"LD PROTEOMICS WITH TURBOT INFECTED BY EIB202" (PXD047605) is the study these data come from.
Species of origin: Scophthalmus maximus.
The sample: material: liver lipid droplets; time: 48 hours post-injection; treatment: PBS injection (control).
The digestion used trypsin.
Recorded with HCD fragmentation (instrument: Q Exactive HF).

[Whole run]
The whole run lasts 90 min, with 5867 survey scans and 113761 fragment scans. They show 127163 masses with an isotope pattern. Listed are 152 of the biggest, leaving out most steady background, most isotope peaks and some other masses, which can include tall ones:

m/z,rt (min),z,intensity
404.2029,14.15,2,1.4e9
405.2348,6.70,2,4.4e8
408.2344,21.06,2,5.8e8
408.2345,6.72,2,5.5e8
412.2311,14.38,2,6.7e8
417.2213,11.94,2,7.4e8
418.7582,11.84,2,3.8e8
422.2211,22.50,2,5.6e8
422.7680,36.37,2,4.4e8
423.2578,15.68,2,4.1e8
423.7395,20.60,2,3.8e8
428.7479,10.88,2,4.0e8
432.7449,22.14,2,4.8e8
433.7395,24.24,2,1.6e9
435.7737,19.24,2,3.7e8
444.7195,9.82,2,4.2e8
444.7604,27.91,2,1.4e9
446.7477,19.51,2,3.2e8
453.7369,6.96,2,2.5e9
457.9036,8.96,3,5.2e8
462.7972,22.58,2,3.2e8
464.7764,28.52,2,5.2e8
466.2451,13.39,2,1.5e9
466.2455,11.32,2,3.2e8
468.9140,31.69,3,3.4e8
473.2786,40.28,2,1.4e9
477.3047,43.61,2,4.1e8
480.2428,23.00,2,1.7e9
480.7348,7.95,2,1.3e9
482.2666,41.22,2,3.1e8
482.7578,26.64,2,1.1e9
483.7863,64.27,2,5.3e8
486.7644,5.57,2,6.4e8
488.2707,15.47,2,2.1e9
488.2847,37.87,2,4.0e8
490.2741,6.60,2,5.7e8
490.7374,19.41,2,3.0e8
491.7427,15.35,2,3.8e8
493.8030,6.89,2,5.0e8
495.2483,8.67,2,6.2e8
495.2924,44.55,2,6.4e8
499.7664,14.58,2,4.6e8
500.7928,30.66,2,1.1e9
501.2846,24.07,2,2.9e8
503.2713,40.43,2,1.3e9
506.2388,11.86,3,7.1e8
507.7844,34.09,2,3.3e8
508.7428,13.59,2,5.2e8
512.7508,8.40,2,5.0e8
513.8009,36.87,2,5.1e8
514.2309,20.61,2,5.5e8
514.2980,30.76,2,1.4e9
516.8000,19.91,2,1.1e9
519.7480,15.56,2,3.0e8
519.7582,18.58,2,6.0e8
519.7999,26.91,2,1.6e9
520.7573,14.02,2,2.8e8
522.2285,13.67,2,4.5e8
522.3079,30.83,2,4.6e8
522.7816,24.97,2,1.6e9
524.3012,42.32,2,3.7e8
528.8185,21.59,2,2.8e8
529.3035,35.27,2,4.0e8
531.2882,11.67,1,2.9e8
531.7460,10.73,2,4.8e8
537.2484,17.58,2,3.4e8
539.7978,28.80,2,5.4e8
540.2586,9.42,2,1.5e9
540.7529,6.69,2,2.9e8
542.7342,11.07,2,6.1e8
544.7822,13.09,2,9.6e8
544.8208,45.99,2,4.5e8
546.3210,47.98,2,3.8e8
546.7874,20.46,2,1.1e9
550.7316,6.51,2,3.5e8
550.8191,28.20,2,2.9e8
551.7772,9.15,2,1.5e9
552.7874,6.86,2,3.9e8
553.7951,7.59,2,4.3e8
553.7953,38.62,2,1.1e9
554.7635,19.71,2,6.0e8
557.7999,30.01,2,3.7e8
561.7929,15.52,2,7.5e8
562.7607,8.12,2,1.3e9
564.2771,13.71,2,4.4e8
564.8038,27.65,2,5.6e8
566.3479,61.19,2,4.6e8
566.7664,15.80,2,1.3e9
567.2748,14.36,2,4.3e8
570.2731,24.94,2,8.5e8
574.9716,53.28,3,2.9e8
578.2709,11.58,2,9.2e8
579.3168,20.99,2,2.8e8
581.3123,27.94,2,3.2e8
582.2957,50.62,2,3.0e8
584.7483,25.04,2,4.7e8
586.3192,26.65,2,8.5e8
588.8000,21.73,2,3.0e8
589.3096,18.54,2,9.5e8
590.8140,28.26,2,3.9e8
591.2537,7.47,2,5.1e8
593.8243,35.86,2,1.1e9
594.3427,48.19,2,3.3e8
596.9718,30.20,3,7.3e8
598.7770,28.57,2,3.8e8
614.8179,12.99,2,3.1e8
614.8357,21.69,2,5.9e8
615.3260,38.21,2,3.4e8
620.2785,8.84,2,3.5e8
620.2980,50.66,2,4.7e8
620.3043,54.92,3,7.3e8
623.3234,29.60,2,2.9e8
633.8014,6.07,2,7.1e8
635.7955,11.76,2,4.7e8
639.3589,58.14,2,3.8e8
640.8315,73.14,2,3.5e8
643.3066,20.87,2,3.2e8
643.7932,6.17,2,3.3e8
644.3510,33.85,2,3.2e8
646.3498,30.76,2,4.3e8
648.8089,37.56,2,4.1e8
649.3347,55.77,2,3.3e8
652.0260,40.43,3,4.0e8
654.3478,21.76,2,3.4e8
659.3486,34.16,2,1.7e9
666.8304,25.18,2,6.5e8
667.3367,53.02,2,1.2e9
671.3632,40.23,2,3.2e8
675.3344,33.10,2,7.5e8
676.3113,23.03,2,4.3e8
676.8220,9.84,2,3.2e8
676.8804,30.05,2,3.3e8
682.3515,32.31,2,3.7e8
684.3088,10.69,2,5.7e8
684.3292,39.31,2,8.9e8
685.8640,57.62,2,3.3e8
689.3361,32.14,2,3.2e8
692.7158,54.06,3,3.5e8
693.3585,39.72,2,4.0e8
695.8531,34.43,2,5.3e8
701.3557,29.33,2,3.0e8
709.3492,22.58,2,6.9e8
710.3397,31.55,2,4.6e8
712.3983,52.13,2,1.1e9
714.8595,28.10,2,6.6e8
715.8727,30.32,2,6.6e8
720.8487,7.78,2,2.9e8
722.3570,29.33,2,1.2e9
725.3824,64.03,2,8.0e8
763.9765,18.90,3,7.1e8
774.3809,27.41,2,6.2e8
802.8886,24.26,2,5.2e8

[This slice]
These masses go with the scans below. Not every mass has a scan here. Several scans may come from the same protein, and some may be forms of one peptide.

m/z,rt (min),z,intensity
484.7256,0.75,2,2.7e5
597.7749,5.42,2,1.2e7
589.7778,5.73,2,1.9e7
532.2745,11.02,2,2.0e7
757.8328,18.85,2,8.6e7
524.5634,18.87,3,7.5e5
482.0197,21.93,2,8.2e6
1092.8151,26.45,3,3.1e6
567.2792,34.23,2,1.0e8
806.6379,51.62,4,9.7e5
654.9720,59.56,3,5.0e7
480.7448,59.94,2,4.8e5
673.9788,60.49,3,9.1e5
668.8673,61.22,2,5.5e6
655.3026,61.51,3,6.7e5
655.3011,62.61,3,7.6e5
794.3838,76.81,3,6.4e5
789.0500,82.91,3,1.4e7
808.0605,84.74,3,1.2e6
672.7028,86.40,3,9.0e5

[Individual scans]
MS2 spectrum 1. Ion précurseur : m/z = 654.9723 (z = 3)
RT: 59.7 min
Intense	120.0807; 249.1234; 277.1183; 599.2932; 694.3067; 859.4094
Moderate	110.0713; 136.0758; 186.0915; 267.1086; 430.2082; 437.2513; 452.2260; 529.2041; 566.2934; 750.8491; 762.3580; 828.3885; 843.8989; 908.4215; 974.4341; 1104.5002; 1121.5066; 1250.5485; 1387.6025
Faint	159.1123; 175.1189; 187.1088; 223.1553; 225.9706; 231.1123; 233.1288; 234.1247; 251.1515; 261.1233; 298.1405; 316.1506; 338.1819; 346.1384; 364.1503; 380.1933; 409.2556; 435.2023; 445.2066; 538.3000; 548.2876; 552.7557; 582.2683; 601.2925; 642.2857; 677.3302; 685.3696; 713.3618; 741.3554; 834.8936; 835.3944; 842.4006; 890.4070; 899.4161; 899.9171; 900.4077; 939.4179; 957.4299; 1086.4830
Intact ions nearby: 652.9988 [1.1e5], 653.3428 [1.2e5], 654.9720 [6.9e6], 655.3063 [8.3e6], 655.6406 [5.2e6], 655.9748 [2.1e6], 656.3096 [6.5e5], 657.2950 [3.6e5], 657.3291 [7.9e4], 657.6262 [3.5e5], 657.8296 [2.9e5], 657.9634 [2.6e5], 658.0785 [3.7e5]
Marked peaks: y1 +R (175.1189) | y2 +Y (338.1819) | y3 +N (452.2260) | y4 +F (599.2932) | y5 +Y (762.3580) | y6 +P (859.4094) | y6(2+) (430.2082) | y7 +D (974.4341) | y8 +F (1121.5066) | y9 +E (1250.5485) | y10 +H (1387.6025) | y10(2+) (694.3067) | y11(2+) +I (750.8491) | y13(2+) +SV (843.8989) | y14(2+) +E (908.4215) | b2 +FE (277.1183) | b3 +S (364.1503) | b6 +VIH (713.3618) | b7 +E (842.4006) | b9 +FD (1104.5002) | b9(2+) (552.7557) | y3-NH3 (435.2023) | y4-NH3 (582.2683) | y13-H2O(2+) (834.8936) | y14-H2O(2+) (899.4161) | b3-H2O (346.1384) | b4-H2O (445.2066) | b9-H2O (1086.4830) | a2 (249.1234) | a6 (685.3696) | internal SV-CO (159.1123) | internal SV (187.1088) | internal IH-CO (223.1553) | internal PY-CO (233.1288) | internal IH (251.1515) | internal PY (261.1233) | internal HE (267.1086) | internal ESV-H2O (298.1405) | internal ESV (316.1506) | internal IHE (380.1933) | internal SVIH (437.2513) | internal HEFD (529.2041) | H immonium (110.0713) | F immonium (120.0807) | Y immonium (136.0758) | y13-H2O(2+) M+1 (835.3944) | y14-H2O(2+) M+1 (899.9171)
Sequence: FESVIHEFDPYFNYR
Match probability: 0.99

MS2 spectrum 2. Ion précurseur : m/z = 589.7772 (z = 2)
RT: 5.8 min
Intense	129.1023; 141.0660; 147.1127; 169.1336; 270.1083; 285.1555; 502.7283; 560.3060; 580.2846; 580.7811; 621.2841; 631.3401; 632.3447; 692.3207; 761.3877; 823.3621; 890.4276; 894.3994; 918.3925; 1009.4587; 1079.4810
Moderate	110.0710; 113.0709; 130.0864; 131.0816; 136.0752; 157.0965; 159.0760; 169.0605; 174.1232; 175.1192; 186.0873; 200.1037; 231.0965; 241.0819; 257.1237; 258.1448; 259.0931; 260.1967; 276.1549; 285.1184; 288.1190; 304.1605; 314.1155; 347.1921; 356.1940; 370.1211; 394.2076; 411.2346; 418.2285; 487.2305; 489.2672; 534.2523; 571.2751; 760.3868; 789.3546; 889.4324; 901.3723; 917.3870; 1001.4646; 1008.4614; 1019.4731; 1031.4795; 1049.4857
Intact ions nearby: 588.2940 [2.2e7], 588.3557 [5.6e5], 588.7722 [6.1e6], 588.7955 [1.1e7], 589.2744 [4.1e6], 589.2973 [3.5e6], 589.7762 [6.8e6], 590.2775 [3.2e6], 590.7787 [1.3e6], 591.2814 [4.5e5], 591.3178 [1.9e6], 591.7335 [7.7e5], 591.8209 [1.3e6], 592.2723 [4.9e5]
Marked peaks: y1 +R (175.1192) | y2 +E (304.1605) | y4 +TE (534.2523) | y5 +S (621.2841) | y6 +A (692.3207) | y7 +M (823.3621) | y8 +A (894.3994) | y10 +GQ (1079.4810) | b2 +VG (157.0965) | b3 +Q (285.1555) | b4 +A (356.1940) | b5 +M (487.2305) | y9-H2O(2+) (502.7283) | a2 (129.1023) | internal AS-CO (131.0816) | internal AS-H2O (141.0660) | internal AS (159.0760) | internal GQ (186.0873) | internal QA (200.1037) | internal TE (231.0965) | internal EE-H2O (241.0819) | internal GQA (257.1237) | internal EE (259.0931)
Sequence: VGQAMASTEER
Match probability: 0.99

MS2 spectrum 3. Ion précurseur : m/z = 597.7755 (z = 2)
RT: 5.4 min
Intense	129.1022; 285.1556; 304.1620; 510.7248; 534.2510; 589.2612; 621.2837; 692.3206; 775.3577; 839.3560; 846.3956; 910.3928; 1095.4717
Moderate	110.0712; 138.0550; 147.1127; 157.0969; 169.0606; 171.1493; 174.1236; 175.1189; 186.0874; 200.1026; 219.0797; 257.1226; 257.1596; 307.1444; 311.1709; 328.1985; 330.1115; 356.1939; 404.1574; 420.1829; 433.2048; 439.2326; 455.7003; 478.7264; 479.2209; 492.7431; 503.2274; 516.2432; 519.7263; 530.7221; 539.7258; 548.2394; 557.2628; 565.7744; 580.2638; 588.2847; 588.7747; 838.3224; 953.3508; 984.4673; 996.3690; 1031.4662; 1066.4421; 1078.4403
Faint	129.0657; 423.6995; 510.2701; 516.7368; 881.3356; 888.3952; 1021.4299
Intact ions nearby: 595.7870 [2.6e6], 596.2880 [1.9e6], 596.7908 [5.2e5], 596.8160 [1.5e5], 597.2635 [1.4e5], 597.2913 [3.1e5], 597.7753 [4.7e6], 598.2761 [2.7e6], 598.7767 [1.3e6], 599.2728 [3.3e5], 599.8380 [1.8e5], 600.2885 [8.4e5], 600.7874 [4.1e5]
Against scan 2, this peptide measures about 16.00 Da heavier. Shared peaks include scan 2's b2, b3, b4, y1, y2, y4, y5 and y6. Moved by the same mass: that scan's b5 to 503.2274, y7 to 839.3560, y8 to 910.3928, y10 to 1095.4717.
Marked peaks: y1 +R (175.1189) | y2 +E (304.1620) | y3 +E (433.2048) | y4 +T (534.2510) | y5 +S (621.2837) | y6 +A (692.3206) | y7 +M[Oxidation] (839.3560) | y7(2+) (420.1829) | y8 +A (910.3928) | y8(2+) (455.7003) | y9(2+) +Q (519.7263) | y10 +G (1095.4717) | y10(2+) (548.2394) | b2 +VG (157.0969) | b3 +Q (285.1556) | b4 +A (356.1939) | b5 +M[Oxidation] (503.2274) | y4-H2O (516.2432) | y7-CH4SO (775.3577) | y8-CH4SO (846.3956) | y8-CH4SO(2+) (423.6995) | y9-NH3 (1021.4299) | y9-H2O(2+) (510.7248) | y10-NH3 (1078.4403) | y10-NH3(2+) (539.7258) | b5-CH4SO (439.2326) | b6-CH4SO (510.2701) | a2 (129.1022) | a3 (257.1596) | a4 (328.1985) | parent-CH4SO(2+) (565.7744) | parent-H2O(2+) (588.7747) | parent-NH3(2+) (589.2612) | internal GQ (186.0874) | internal QA (200.1026) | internal AM[Oxidation] (219.0797) | internal GQA (257.1226) | internal GQAM[Oxidation] (404.1574)
Sequence: VGQAM[Oxidation]ASTEER
Match probability: 0.99

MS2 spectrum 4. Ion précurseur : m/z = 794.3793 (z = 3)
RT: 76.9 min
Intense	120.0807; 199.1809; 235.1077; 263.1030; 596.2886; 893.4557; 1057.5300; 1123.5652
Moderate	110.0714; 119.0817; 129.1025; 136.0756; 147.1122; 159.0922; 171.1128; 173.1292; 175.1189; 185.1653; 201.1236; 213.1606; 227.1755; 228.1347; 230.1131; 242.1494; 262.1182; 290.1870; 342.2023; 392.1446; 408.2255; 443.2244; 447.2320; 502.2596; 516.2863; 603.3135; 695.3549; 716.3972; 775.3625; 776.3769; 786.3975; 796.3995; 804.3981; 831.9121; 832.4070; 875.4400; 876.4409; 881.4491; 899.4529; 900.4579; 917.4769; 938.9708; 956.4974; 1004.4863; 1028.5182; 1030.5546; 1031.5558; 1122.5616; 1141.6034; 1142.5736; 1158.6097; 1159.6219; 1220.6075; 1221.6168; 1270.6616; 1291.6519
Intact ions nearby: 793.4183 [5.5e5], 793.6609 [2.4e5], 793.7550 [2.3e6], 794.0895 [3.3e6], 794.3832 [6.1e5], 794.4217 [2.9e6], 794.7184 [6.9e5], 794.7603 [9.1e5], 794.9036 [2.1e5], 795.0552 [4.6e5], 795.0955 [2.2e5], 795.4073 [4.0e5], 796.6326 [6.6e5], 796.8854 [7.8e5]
Marked peaks: y1 +R (175.1189) | y7 (956.4974) | y8 +T (1057.5300) | y9 +Y (1220.6075) | y10 +A (1291.6519) | y12(2+) +EE (775.3625) | y13(2+) +L (831.9121) | y14(2+) +V (881.4491) | y15(2+) +D (938.9708) | b2 +DF (263.1030) | b3 +E (392.1446) | b7 (832.4070) | a2 (235.1077) | internal VLE (342.2023) | H immonium (110.0714) | F immonium (120.0807) | Y immonium (136.0756) | W immonium (159.0922) | y9 M+1 (1221.6168)
Sequence: DFELDVLEEAYTTEHW[Oxidation]LVR
Match probability: 0.60
Could also be: DFELDVLEEAYTTEH[Oxidation]WLVR - 0.10; none of these - 0.30

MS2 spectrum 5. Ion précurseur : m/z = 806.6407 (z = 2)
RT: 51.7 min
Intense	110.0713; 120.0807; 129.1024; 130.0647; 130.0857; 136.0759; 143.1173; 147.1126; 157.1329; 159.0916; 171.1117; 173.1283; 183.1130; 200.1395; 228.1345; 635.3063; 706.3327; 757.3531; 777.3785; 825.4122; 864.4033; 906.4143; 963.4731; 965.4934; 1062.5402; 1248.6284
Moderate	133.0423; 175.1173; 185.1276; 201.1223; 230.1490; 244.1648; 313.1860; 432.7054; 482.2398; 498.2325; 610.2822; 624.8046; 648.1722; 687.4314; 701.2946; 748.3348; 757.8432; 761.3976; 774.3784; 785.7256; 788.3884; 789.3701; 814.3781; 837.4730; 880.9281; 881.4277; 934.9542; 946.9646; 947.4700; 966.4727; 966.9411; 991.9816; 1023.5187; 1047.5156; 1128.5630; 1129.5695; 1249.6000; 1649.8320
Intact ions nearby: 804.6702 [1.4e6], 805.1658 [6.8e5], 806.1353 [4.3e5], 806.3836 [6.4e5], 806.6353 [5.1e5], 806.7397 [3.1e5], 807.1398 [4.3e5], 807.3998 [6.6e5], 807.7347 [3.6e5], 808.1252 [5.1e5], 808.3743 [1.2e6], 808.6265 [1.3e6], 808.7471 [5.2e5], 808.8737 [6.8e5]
Marked peaks: no assignments
Sequence: unknown

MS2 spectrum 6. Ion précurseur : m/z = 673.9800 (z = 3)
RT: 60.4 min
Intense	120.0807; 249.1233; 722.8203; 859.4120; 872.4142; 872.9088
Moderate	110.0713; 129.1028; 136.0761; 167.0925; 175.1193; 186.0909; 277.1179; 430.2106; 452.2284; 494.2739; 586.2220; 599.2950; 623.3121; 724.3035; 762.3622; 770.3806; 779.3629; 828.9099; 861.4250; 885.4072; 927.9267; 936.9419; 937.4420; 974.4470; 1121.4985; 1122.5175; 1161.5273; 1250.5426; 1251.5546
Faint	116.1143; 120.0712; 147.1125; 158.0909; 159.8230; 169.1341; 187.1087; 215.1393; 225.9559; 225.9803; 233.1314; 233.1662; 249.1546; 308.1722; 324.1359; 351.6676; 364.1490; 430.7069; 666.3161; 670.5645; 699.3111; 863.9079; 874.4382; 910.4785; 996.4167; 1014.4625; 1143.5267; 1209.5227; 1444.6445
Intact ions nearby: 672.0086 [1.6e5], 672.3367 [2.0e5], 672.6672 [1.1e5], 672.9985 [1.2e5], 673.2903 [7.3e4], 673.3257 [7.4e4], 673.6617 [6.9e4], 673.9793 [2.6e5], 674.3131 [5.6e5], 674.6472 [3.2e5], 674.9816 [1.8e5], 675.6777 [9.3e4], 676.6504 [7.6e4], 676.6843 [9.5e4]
Compared with scan 1, the neutral mass is about 57.02 Da heavier. The peaks in common include scan 1's y3, y4, y5, y6, y6(2+), y7, y8 and y9. Shifted by that mass, divided by the ion's charge: that scan's b6 to 770.3806, b9 to 1161.5273, y10 to 1444.6445, y10(2+) to 722.8203, y11(2+) to 779.3629.
Marked peaks: y1 +R (175.1193) | y3 +NY (452.2284) | y4 +F (599.2950) | y5 +Y (762.3622) | y6 +P (859.4120) | y6(2+) (430.2106) | y7 +D (974.4470) | y8 +F (1121.4985) | y9 +E (1250.5426) | y10 +H[Carbamidomethyl] (1444.6445) | y10(2+) (722.8203) | y11(2+) +I (779.3629) | y12(2+) +V (828.9099) | y13(2+) +S (872.4142) | y14(2+) +E (936.9419) | b2 +FE (277.1179) | b3 +S (364.1490) | b6 +VIH[Carbamidomethyl] (770.3806) | b9 +EFD (1161.5273) | y1-NH3 (158.0909) | y13-NH3(2+) (863.9079) | y14-H2O(2+) (927.9267) | b9-H2O (1143.5267) | a2 (249.1233) | internal SV (187.1087) | internal IH[Carbamidomethyl] (308.1722) | internal SVIH[Carbamidomethyl] (494.2739) | H immonium (110.0713) | F immonium (120.0807) | Y immonium (136.0761) | y13(2+) M+1 (872.9088) | y14(2+) M+1 (937.4420) | y9 M+1 (1251.5546)
Sequence: FESVIH[Carbamidomethyl]EFDPYFNYR
Match probability: 0.90

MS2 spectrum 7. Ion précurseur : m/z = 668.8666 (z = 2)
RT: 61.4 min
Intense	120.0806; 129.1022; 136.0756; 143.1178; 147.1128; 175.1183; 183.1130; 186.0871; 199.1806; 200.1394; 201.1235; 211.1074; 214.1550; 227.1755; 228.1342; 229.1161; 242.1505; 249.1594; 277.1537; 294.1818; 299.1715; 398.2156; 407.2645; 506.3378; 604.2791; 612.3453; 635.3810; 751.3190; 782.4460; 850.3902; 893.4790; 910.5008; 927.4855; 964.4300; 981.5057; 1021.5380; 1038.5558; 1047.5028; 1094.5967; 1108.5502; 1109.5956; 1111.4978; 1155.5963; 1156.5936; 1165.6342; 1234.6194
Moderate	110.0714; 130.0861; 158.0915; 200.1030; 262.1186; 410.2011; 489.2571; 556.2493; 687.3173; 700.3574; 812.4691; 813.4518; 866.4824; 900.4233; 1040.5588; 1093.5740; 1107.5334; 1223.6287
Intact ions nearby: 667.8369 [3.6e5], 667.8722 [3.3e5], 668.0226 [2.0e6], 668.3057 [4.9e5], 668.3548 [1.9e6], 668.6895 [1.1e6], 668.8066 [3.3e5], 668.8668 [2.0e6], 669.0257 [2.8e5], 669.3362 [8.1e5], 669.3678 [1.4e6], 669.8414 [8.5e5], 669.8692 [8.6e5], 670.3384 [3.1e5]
Marked peaks: y1 +K (147.1128) | y2 +F (294.1818) | y3 +L (407.2645) | y4 +V (506.3378) | y5 +E (635.3810) | y6 +F (782.4460) | y7 +Q (910.5008) | y8 +Q (1038.5558) | y9 +A (1109.5956) | y10 +N (1223.6287) | b2 +LN (228.1342) | b3 +A (299.1715) | y1-H2O (129.1022) | y1-NH3 (130.0861) | y2-NH3 (277.1537) | y7-NH3 (893.4790) | y8-NH3 (1021.5380) | b2-NH3 (211.1074) | b4-NH3 (410.2011) | a2 (200.1394) | F immonium (120.0806)
Sequence: LNAQQFEVLFK
Match probability: 0.99
Probable co-eluting peptide: IYVDIGSVDLDSITINHK (3+, m/z 668.02): y3 (398.2156) | y5 (612.3453) | y8 (927.4855) | y10 (1155.5963)

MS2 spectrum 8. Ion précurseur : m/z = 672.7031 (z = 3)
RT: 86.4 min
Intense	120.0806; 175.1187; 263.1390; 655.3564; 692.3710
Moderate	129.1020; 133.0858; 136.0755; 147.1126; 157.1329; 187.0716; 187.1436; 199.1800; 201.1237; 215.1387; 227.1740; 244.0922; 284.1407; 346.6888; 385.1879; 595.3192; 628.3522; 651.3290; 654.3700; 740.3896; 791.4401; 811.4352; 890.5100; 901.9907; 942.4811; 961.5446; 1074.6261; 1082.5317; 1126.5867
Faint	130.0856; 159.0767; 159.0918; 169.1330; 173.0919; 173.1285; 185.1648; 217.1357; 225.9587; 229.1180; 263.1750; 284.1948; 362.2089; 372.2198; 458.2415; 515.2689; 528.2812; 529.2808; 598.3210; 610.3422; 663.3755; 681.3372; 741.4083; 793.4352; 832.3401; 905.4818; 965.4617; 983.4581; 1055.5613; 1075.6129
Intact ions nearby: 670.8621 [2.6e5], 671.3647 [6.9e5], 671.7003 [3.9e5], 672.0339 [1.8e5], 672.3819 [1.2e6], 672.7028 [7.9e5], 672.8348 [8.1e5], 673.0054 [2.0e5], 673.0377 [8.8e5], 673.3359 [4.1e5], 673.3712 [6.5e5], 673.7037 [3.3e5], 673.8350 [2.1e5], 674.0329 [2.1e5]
Marked peaks: y1 +R (175.1187) | y5 (595.3192) | y6 +P (692.3710) | y6(2+) (346.6888) | y7 +V (791.4401) | y8 +V (890.5100) | y9 +A (961.5446) | y10 +I (1074.6261) | b2 +DA (187.0716) | b3 +G (244.0922) | b7 (598.3210) | b9 +AA (740.3896) | b10 +A (811.4352) | b11 +M (942.4811) | b12 +I (1055.5613) | b13 +A (1126.5867) | a2 (159.0767) | internal IS-CO (173.1285) | internal LL-CO (199.1800) | internal IS (201.1237) | internal LL (227.1740) | internal GLL (284.1948) | Y immonium (136.0755)
Sequence: DAGAGLLAAAMIAVVPGYISR
Match probability: 0.99

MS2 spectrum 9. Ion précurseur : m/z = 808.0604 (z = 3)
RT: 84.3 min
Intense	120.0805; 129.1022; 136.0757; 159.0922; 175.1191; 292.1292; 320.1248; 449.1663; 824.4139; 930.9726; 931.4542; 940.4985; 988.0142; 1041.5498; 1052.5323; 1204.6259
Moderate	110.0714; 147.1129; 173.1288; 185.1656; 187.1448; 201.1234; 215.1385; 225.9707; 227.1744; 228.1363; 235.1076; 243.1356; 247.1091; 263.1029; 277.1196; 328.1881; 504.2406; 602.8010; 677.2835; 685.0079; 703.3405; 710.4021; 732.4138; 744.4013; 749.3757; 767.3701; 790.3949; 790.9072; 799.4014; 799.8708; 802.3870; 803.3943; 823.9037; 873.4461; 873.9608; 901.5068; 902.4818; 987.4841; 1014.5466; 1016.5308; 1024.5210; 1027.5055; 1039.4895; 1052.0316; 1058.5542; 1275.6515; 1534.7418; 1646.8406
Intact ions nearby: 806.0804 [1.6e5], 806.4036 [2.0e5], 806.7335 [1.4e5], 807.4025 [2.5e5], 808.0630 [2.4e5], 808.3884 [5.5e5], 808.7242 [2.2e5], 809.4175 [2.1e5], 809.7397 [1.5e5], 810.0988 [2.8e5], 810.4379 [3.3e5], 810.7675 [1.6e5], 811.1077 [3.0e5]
Marked peaks: y1 +R (175.1191) | y5 (710.4021) | y7 +TE (940.4985) | y8 +T (1041.5498) | y9 +Y (1204.6259) | y9(2+) (602.8010) | y10 +A (1275.6515) | y12(2+) +EE (767.3701) | y13 +L (1646.8406) | y13(2+) (823.9037) | y14(2+) +V (873.4461) | y15(2+) +D (930.9726) | y16(2+) +L (987.4841) | y17(2+) +E (1052.0316) | b2 +[Carbamidomethyl]-DF (320.1248) | b3 +E (449.1663) | b5 +LD (677.2835) | y8-NH3 (1024.5210) | a2 (292.1292) | parent-NH3(3+) (802.3870) | internal EL-CO (215.1385) | internal AY (235.1076) | internal EL (243.1356) | internal FE (277.1196) | internal LDV (328.1881) | H immonium (110.0714) | F immonium (120.0805) | Y immonium (136.0757) | W immonium (159.0922) | y17(2+) M+1 (1052.5323)
Sequence: [Carbamidomethyl]-DFELDVLEEAYTTEHWLVR
Match probability: 0.65
Could also be: D[Carbamidomethyl]FELDVLEEAYTTEHWLVR - 0.05; none of these - 0.30

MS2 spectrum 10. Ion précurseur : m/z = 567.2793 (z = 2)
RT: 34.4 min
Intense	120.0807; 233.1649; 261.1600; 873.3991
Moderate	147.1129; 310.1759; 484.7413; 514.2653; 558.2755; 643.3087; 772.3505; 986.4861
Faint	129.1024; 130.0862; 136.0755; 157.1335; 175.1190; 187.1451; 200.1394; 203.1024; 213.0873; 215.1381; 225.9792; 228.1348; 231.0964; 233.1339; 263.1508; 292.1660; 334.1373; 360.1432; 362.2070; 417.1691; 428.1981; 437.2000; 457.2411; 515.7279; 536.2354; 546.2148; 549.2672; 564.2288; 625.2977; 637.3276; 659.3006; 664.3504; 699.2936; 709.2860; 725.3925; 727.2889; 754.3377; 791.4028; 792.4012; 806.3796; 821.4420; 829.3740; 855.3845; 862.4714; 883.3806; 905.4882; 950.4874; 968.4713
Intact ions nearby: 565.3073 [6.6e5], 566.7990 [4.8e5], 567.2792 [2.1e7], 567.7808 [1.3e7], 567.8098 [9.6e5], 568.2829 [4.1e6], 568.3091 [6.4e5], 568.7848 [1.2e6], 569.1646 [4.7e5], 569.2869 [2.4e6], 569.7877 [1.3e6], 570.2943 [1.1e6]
Marked peaks: y1 +K (147.1129) | y2 +Y (310.1759) | y3 +F (457.2411) | y4 +G (514.2653) | y5 +E (643.3087) | y6 +E (772.3505) | y7 +T (873.3991) | y7(2+) (437.2000) | y8 +L (986.4861) | b2 +FL (261.1600) | b3 +T (362.2070) | y1-H2O (129.1024) | y1-NH3 (130.0862) | y2-H2O (292.1660) | y5-H2O (625.2977) | y6-H2O (754.3377) | y7-H2O (855.3845) | y7-H2O(2+) (428.1981) | y8-H2O (968.4713) | y8-H2O(2+) (484.7413) | b6-H2O (659.3006) | a2 (233.1649) | parent-H2O(2+) (558.2755) | internal LT-CO (187.1451) | internal TE-CO (203.1024) | internal TE-H2O (213.0873) | internal LT (215.1381) | internal TE (231.0964) | internal EGF (334.1373) | F immonium (120.0807) | Y immonium (136.0755)
Sequence: FLTEEGFYK
Match probability: 0.99

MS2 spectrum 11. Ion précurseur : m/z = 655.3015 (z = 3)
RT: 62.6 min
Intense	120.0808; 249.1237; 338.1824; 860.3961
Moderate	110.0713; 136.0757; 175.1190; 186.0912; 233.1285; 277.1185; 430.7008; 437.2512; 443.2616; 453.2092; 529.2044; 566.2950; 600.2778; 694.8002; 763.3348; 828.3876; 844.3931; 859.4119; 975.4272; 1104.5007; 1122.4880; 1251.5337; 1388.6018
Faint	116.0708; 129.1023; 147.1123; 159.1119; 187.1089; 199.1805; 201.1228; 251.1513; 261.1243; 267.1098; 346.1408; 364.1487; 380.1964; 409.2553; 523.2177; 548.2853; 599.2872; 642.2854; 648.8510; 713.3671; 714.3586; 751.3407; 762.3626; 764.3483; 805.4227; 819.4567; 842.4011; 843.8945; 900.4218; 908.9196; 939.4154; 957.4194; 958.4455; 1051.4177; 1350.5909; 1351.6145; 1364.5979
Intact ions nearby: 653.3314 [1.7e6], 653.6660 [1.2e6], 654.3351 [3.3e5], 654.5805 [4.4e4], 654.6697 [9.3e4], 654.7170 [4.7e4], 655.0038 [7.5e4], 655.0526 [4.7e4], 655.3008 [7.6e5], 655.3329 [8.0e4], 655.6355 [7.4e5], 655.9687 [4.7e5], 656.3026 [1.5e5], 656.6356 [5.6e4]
Relative to scan 1, the neutral mass is about 0.99 Da heavier. The peaks in common include that scan's b2, b3, b6, b7, b9, y1 and y2. Moved by the same mass, divided by the ion's charge: scan 1's y3 to 453.2092, y4 to 600.2778, y5 to 763.3348, y6 to 860.3961, y6(2+) to 430.7008.
Marked peaks: y1 +R (175.1190) | y2 +Y (338.1824) | y3 +N[Deamidated] (453.2092) | y4 +F (600.2778) | y5 +Y (763.3348) | y6 +P (860.3961) | y6(2+) (430.7008) | y7 +D (975.4272) | y8 +F (1122.4880) | y9 +E (1251.5337) | y10 +H (1388.6018) | y10(2+) (694.8002) | y11(2+) +I (751.3407) | y13(2+) +SV (844.3931) | y14(2+) +E (908.9196) | b2 +FE (277.1185) | b3 +S (364.1487) | b6 +VIH (713.3671) | b7 +E (842.4011) | b9 +FD (1104.5007) | y7-H2O (957.4194) | b3-H2O (346.1408) | a2 (249.1237) | internal SV-CO (159.1119) | internal SV (187.1089) | internal PY-CO (233.1285) | internal IH (251.1513) | internal PY (261.1243) | internal HE (267.1098) | internal IHE (380.1964) | internal SVIH (437.2512) | internal FDPY (523.2177) | internal HEFD (529.2044) | H immonium (110.0713) | F immonium (120.0808) | Y immonium (136.0757)
Sequence: FESVIHEFDPYFN[Deamidated]YR
Match probability: 0.99

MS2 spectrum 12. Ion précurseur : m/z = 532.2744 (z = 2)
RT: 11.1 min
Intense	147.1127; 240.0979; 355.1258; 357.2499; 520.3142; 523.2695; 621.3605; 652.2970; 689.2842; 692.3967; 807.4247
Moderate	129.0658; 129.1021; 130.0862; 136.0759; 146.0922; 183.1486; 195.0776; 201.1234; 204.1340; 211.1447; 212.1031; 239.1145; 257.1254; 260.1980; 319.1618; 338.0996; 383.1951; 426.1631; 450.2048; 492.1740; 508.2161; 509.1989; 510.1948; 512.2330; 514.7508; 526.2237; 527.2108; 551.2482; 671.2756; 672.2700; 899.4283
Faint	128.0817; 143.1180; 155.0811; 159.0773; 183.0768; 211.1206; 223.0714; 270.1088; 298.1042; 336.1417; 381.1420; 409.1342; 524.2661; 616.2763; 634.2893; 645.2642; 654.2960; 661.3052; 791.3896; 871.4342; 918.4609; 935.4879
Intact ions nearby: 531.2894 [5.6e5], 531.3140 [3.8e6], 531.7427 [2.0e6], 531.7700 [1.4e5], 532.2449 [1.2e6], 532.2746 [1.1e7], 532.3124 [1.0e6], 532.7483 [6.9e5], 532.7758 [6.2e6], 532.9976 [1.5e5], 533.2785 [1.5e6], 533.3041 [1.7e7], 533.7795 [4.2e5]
Marked peaks: y1 +K (147.1127) | y2 +I (260.1980) | y3 +P (357.2499) | y4 +Y (520.3142) | y5 +T (621.3605) | y6 +A (692.3967) | y7 +D (807.4247) | y8 +Q (935.4879) | b2 +QQ (257.1254) | y1-H2O (129.1021) | y1-NH3 (130.0862) | y8-NH3 (918.4609) | b2-H2O (239.1145) | b2-NH3 (240.0979) | b3-NH3 (355.1258) | b4-NH3 (426.1631) | b5-H2O (526.2237) | b5-NH3 (527.2108) | b6-H2O (689.2842) | b8-H2O (899.4283) | parent-H2O(2+) (523.2695) | internal PI-CO (183.1486) | internal PI (211.1447) | Y immonium (136.0759)
Sequence: QQDATYPIK
Match probability: 0.99

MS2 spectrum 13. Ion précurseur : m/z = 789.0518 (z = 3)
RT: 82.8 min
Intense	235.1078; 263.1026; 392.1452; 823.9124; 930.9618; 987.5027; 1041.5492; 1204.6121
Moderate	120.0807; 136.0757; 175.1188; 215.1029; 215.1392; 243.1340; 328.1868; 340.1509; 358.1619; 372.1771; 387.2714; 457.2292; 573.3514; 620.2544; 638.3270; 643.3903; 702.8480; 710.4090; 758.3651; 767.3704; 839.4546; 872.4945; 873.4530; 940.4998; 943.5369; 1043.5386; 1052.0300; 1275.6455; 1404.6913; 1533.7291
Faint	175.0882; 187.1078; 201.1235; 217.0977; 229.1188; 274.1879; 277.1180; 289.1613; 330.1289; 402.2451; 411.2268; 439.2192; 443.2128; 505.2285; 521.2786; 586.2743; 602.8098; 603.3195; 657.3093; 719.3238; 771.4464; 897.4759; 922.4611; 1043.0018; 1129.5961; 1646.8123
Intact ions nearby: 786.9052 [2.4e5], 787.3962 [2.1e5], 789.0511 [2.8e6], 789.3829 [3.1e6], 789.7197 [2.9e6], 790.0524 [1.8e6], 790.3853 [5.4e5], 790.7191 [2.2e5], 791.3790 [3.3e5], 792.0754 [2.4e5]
Marked peaks: y1 +R (175.1188) | y2 +V (274.1879) | y3 +L (387.2714) | y4 +W (573.3514) | y5 +H (710.4090) | y6 +E (839.4546) | y7 +T (940.4998) | y8 +T (1041.5492) | y8(2+) (521.2786) | y9 +Y (1204.6121) | y9(2+) (602.8098) | y10 +A (1275.6455) | y10(2+) (638.3270) | y11 +E (1404.6913) | y11(2+) (702.8480) | y12 +E (1533.7291) | y12(2+) (767.3704) | y13 +L (1646.8123) | y13(2+) (823.9124) | y14(2+) +V (873.4530) | y15(2+) +D (930.9618) | y16(2+) +L (987.5027) | y17(2+) +E (1052.0300) | b2 +DF (263.1026) | b3 +E (392.1452) | b4 +L (505.2285) | b5 +D (620.2544) | b6 +V (719.3238) | y6-H2O(2+) (411.2268) | y12-H2O(2+) (758.3651) | a2 (235.1078) | internal DV-CO (187.1078) | internal DV (215.1029) | internal EL-CO (215.1392) | internal EL (243.1340) | internal FE (277.1180) | internal LDV (328.1868) | internal EEA (330.1289) | internal ELD-H2O (340.1509) | internal ELD (358.1619) | internal LEE (372.1771) | internal LEEA (443.2128) | internal ELDV (457.2292) | F immonium (120.0807) | Y immonium (136.0757)
Sequence: DFELDVLEEAYTTEHWLVR
Match probability: 0.99
Probable co-eluting peptide: EVAAFAQFGSDLDAATQQLLNR (3+, m/z 789.06): b2 (229.1188) | y2 (289.1613) | y3 (402.2451) | y5 (643.3903) | y6 (771.4464) | y7 (872.4945) | y8 (943.5369) | y10 (1129.5961)

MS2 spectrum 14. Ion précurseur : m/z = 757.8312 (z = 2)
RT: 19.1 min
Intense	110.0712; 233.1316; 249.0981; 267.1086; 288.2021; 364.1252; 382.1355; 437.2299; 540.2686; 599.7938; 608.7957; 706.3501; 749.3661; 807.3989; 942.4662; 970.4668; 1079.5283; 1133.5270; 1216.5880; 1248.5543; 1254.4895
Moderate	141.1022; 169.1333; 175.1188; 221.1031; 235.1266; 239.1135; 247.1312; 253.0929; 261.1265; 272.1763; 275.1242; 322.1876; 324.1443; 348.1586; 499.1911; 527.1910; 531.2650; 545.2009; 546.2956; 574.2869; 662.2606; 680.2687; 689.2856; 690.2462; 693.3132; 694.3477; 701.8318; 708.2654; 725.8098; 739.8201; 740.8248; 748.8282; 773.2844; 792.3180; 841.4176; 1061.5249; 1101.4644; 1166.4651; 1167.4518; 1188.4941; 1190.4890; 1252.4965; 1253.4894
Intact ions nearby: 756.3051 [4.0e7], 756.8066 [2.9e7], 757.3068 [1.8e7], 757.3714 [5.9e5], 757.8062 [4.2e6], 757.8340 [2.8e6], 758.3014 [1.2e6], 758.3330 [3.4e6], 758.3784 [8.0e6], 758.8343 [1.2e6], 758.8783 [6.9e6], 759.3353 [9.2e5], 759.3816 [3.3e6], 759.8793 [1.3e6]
Marked peaks: y1 +R (175.1188) | y2 +F (322.1876) | y6 (706.3501) | y7 +T (807.3989) | y8 +Y (970.4668) | y9 +Y (1133.5270) | y10 +D (1248.5543) | y11(2+) +H (693.3132) | b2 +EH (267.1086) | b3 +D (382.1355) | b4 +Y (545.2009) | b5 +Y (708.2654) | b2-H2O (249.0981) | b3-H2O (364.1252) | b4-H2O (527.1910) | b5-H2O (690.2462) | a2 (239.1135) | a5 (680.2687) | parent-H2O(2+) (748.8282) | H immonium (110.0712)
Sequence: EHDYYTPTGEFR
Match probability: 0.99

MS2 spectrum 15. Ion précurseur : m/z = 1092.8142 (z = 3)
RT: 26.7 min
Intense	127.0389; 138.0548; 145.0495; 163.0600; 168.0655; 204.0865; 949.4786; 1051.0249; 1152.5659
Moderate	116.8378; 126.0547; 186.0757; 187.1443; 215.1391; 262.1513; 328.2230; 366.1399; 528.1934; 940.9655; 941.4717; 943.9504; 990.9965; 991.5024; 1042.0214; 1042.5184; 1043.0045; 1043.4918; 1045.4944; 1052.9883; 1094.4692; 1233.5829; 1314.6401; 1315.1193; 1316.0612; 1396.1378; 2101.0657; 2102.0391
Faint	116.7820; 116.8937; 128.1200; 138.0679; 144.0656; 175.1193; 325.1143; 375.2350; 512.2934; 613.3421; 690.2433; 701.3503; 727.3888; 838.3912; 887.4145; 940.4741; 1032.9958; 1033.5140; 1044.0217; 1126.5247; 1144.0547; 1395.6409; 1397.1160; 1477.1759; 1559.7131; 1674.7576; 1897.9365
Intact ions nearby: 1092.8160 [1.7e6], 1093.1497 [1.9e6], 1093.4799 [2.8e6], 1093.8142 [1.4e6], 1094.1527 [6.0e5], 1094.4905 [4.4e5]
Marked peaks: y1 +R (175.1193) | y2 +S (262.1513) | y3 +I (375.2350) | y4 +H (512.2934) | y5 +T (613.3421) | y6 +N (727.3888) | b2 +TI (215.1391) | b3 +L (328.2230) | a2 (187.1443) | HexNAc fragment oxonium (138.0548) | HexNAc fragment oxonium (144.0656) | HexNAc-2H2O oxonium (168.0655) | HexNAc-H2O oxonium (186.0757) | HexNAc oxonium (204.0865) | HexHexNAc oxonium (366.1399) | Hex2HexNAc oxonium (528.1934) | Y0(2+) (949.4786) | Y1(2+) (1051.0249) | Y2(2+) (1152.5659) | Y3(2+) (1233.5829) | Y5(2+) (1395.6409) | Y0 (1897.9365) | Y5(2+) M+1 (1396.1378)
Sequence: TILVDNNTWNNTHISR with an N-glycan of composition HexNAc2Hex6 (+1378.476 Da); the site is not settled
Match probability: 0.90

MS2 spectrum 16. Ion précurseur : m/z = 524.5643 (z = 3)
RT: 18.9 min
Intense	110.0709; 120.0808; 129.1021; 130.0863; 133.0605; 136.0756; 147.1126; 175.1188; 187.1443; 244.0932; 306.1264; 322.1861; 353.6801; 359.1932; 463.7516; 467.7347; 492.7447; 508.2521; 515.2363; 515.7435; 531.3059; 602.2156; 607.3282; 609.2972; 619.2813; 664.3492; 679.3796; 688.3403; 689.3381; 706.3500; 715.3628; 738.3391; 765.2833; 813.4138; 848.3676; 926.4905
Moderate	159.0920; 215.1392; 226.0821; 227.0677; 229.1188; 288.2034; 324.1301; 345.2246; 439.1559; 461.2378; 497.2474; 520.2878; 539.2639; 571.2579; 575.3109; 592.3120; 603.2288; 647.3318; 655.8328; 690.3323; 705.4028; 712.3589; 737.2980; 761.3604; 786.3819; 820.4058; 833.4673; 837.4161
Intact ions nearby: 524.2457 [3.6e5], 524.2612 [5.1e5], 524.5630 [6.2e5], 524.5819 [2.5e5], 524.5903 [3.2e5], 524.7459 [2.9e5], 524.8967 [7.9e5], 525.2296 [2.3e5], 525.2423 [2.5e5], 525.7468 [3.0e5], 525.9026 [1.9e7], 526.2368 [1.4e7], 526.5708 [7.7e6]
Marked peaks: y1 +R (175.1188) | y2 +F (322.1861) | y4 +GE (508.2521) | y5 +T (609.2972) | y6 +P (706.3500) | y6(2+) (353.6801) | b2 +EH[Carbamidomethyl] (324.1301) | b3 +D (439.1559) | b4 +Y (602.2156) | b5 +Y (765.2833) | y6-H2O (688.3403) | H immonium (110.0709) | F immonium (120.0808) | Y immonium (136.0756)
Sequence: EH[Carbamidomethyl]DYYTPTGEFR
Match probability: 0.35
Could also be: [Carbamidomethyl]-EHDYYTPTGEFR - 0.30; E[Carbamidomethyl]HDYYTPTGEFR - 0.05; none of these - 0.30

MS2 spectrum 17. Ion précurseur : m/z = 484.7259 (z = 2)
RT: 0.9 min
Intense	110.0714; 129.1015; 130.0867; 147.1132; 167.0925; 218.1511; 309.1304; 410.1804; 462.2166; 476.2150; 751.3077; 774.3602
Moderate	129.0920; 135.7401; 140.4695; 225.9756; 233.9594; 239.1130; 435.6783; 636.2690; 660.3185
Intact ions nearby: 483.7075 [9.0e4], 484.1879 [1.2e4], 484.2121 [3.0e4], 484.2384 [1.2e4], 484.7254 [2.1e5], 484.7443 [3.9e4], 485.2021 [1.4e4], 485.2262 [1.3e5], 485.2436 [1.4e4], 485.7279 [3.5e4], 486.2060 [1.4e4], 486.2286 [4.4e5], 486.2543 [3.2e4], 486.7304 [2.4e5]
Marked peaks: y1 +K (147.1132) | y2 +A (218.1511) | y4 +ED (462.2166) | y6 +TP (660.3185) | y7 +N (774.3602) | b2 +H[Carbamidomethyl]N (309.1304) | b3 +T (410.1804) | b5 +PE (636.2690) | b6 +D (751.3077) | y1-H2O (129.1015) | y1-NH3 (130.0867) | a1 (167.0925) | parent-NH3(2+) (476.2150) | H immonium (110.0714)
Sequence: H[Carbamidomethyl]NTPEDAK
Match probability: 0.50
Could also be: [Carbamidomethyl]-HNTPEDAK - 0.35

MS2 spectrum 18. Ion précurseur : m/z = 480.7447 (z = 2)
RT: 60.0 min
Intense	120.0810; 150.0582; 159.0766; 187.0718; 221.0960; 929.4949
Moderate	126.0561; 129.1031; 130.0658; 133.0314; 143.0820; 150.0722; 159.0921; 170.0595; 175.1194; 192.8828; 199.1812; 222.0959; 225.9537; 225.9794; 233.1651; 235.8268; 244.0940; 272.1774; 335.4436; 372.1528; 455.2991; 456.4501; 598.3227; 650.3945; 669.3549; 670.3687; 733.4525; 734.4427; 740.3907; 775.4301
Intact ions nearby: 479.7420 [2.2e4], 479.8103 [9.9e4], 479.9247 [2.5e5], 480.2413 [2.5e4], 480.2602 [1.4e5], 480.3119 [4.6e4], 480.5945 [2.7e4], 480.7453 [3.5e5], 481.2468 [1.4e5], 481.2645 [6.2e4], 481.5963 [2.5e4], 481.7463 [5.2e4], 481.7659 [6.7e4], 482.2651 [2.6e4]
Compared with scan 8, this peptide measures about 1055.61 Da lighter. Recurring here: scan 8's b2, b3, b7 and b9.
Marked peaks: y1 +M (150.0582) | y2 +A (221.0960) | b2 +DA (187.0718) | b3 +G (244.0940) | b5 +AG (372.1528) | b7 +LL (598.3227) | b8 +A (669.3549) | b9 +A (740.3907) | a2 (159.0766) | internal AA (143.0820)
Sequence: DAGAGLLAAAM
Match probability: 0.99

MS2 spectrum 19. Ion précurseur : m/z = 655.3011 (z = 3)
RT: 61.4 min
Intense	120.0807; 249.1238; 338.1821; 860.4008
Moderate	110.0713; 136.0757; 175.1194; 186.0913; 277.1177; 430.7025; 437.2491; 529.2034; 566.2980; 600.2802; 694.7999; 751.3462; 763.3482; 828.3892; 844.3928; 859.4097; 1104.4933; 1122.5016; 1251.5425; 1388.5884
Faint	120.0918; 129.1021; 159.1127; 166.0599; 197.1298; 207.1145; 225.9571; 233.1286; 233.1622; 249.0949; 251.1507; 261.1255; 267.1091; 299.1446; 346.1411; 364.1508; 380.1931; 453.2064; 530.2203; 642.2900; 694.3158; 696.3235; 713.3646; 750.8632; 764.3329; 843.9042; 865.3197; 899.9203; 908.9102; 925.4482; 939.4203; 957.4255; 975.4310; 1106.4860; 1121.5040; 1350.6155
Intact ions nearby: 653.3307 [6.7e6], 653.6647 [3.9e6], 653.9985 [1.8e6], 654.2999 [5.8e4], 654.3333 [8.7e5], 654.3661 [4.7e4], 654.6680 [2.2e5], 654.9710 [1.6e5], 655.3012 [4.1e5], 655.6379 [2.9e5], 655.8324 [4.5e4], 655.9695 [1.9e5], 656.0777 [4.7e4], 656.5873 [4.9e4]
The same precursor as scan 11. Recurring here: scan 11's y7, y8, y9, y10, y10(2+), y11(2+), y13(2+) and y14(2+).
Marked peaks: y1 +R (175.1194) | y2 +Y (338.1821) | y3 +N[Deamidated] (453.2064) | y4 +F (600.2802) | y5 +Y (763.3482) | y6 +P (860.4008) | y6(2+) (430.7025) | y7 +D (975.4310) | y8 +F (1122.5016) | y9 +E (1251.5425) | y10 +H (1388.5884) | y10(2+) (694.7999) | y11(2+) +I (751.3462) | y13(2+) +SV (844.3928) | y14(2+) +E (908.9102) | b2 +FE (277.1177) | b3 +S (364.1508) | b6 +VIH (713.3646) | b9 +EFD (1104.4933) | y7-H2O (957.4255) | y14-H2O(2+) (899.9203) | b3-H2O (346.1411) | a2 (249.1238) | internal PY-CO (233.1286) | internal IH (251.1507) | internal PY (261.1255) | internal HE (267.1091) | internal IHE (380.1931) | internal SVIH (437.2491) | internal HEFD (529.2034) | H immonium (110.0713) | F immonium (120.0807) | Y immonium (136.0757)
Sequence: FESVIHEFDPYFN[Deamidated]YR
Match probability: 0.99

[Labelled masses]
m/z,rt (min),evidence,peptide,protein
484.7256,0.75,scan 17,H[Carbamidomethyl]NTPEDAK (site uncertain),stt3a
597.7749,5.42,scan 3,VGQAM[Oxidation]ASTEER,stt3a
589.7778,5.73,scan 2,VGQAMASTEER,stt3a
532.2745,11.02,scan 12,QQDATYPIK,stt3a
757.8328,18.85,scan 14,EHDYYTPTGEFR,stt3a
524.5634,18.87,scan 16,EH[Carbamidomethyl]DYYTPTGEFR (only a guess),"stt3a, if the peptide is right"
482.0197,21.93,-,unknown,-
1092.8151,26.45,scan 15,TILVDNNTWNNTHISR with an N-glycan of composition HexNAc2Hex6 (+1378.476 Da) (unlocalised),stt3a
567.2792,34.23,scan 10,FLTEEGFYK,stt3a
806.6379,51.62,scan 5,unknown,-
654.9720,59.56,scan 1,FESVIHEFDPYFNYR,stt3a
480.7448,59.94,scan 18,DAGAGLLAAAM,stt3a
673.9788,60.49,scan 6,FESVIH[Carbamidomethyl]EFDPYFNYR,stt3a
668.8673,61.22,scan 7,LNAQQFEVLFK,stt3a
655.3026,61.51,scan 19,FESVIHEFDPYFN[Deamidated]YR,stt3a
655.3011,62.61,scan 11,FESVIHEFDPYFN[Deamidated]YR,stt3a
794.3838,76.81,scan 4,DFELDVLEEAYTTEHW[Oxidation]LVR (uncertain),"stt3a, if the peptide is right"
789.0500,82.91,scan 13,DFELDVLEEAYTTEHWLVR,stt3a
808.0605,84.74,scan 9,[Carbamidomethyl]-DFELDVLEEAYTTEHWLVR (uncertain),"stt3a, if the peptide is right"
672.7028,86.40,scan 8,DAGAGLLAAAMIAVVPGYISR,stt3a

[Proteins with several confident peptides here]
- Scans 1, 2, 3, 6, 7, 8, 10, 11, 12, 13, 14, 15, 17, 18 and 19: 11 peptides of Dolichyl-diphosphooligosaccharide--protein glycosyltransferase subunit STT3A (stt3a, A0A8D3EFH8). These scans cover residues 77-91, 95-103, 176-196, 326-336, 481-489, 550-557, 575-601, 650-661 and 708-726 of its 741 residues. Scans 4, 9 and 16 may belong here too.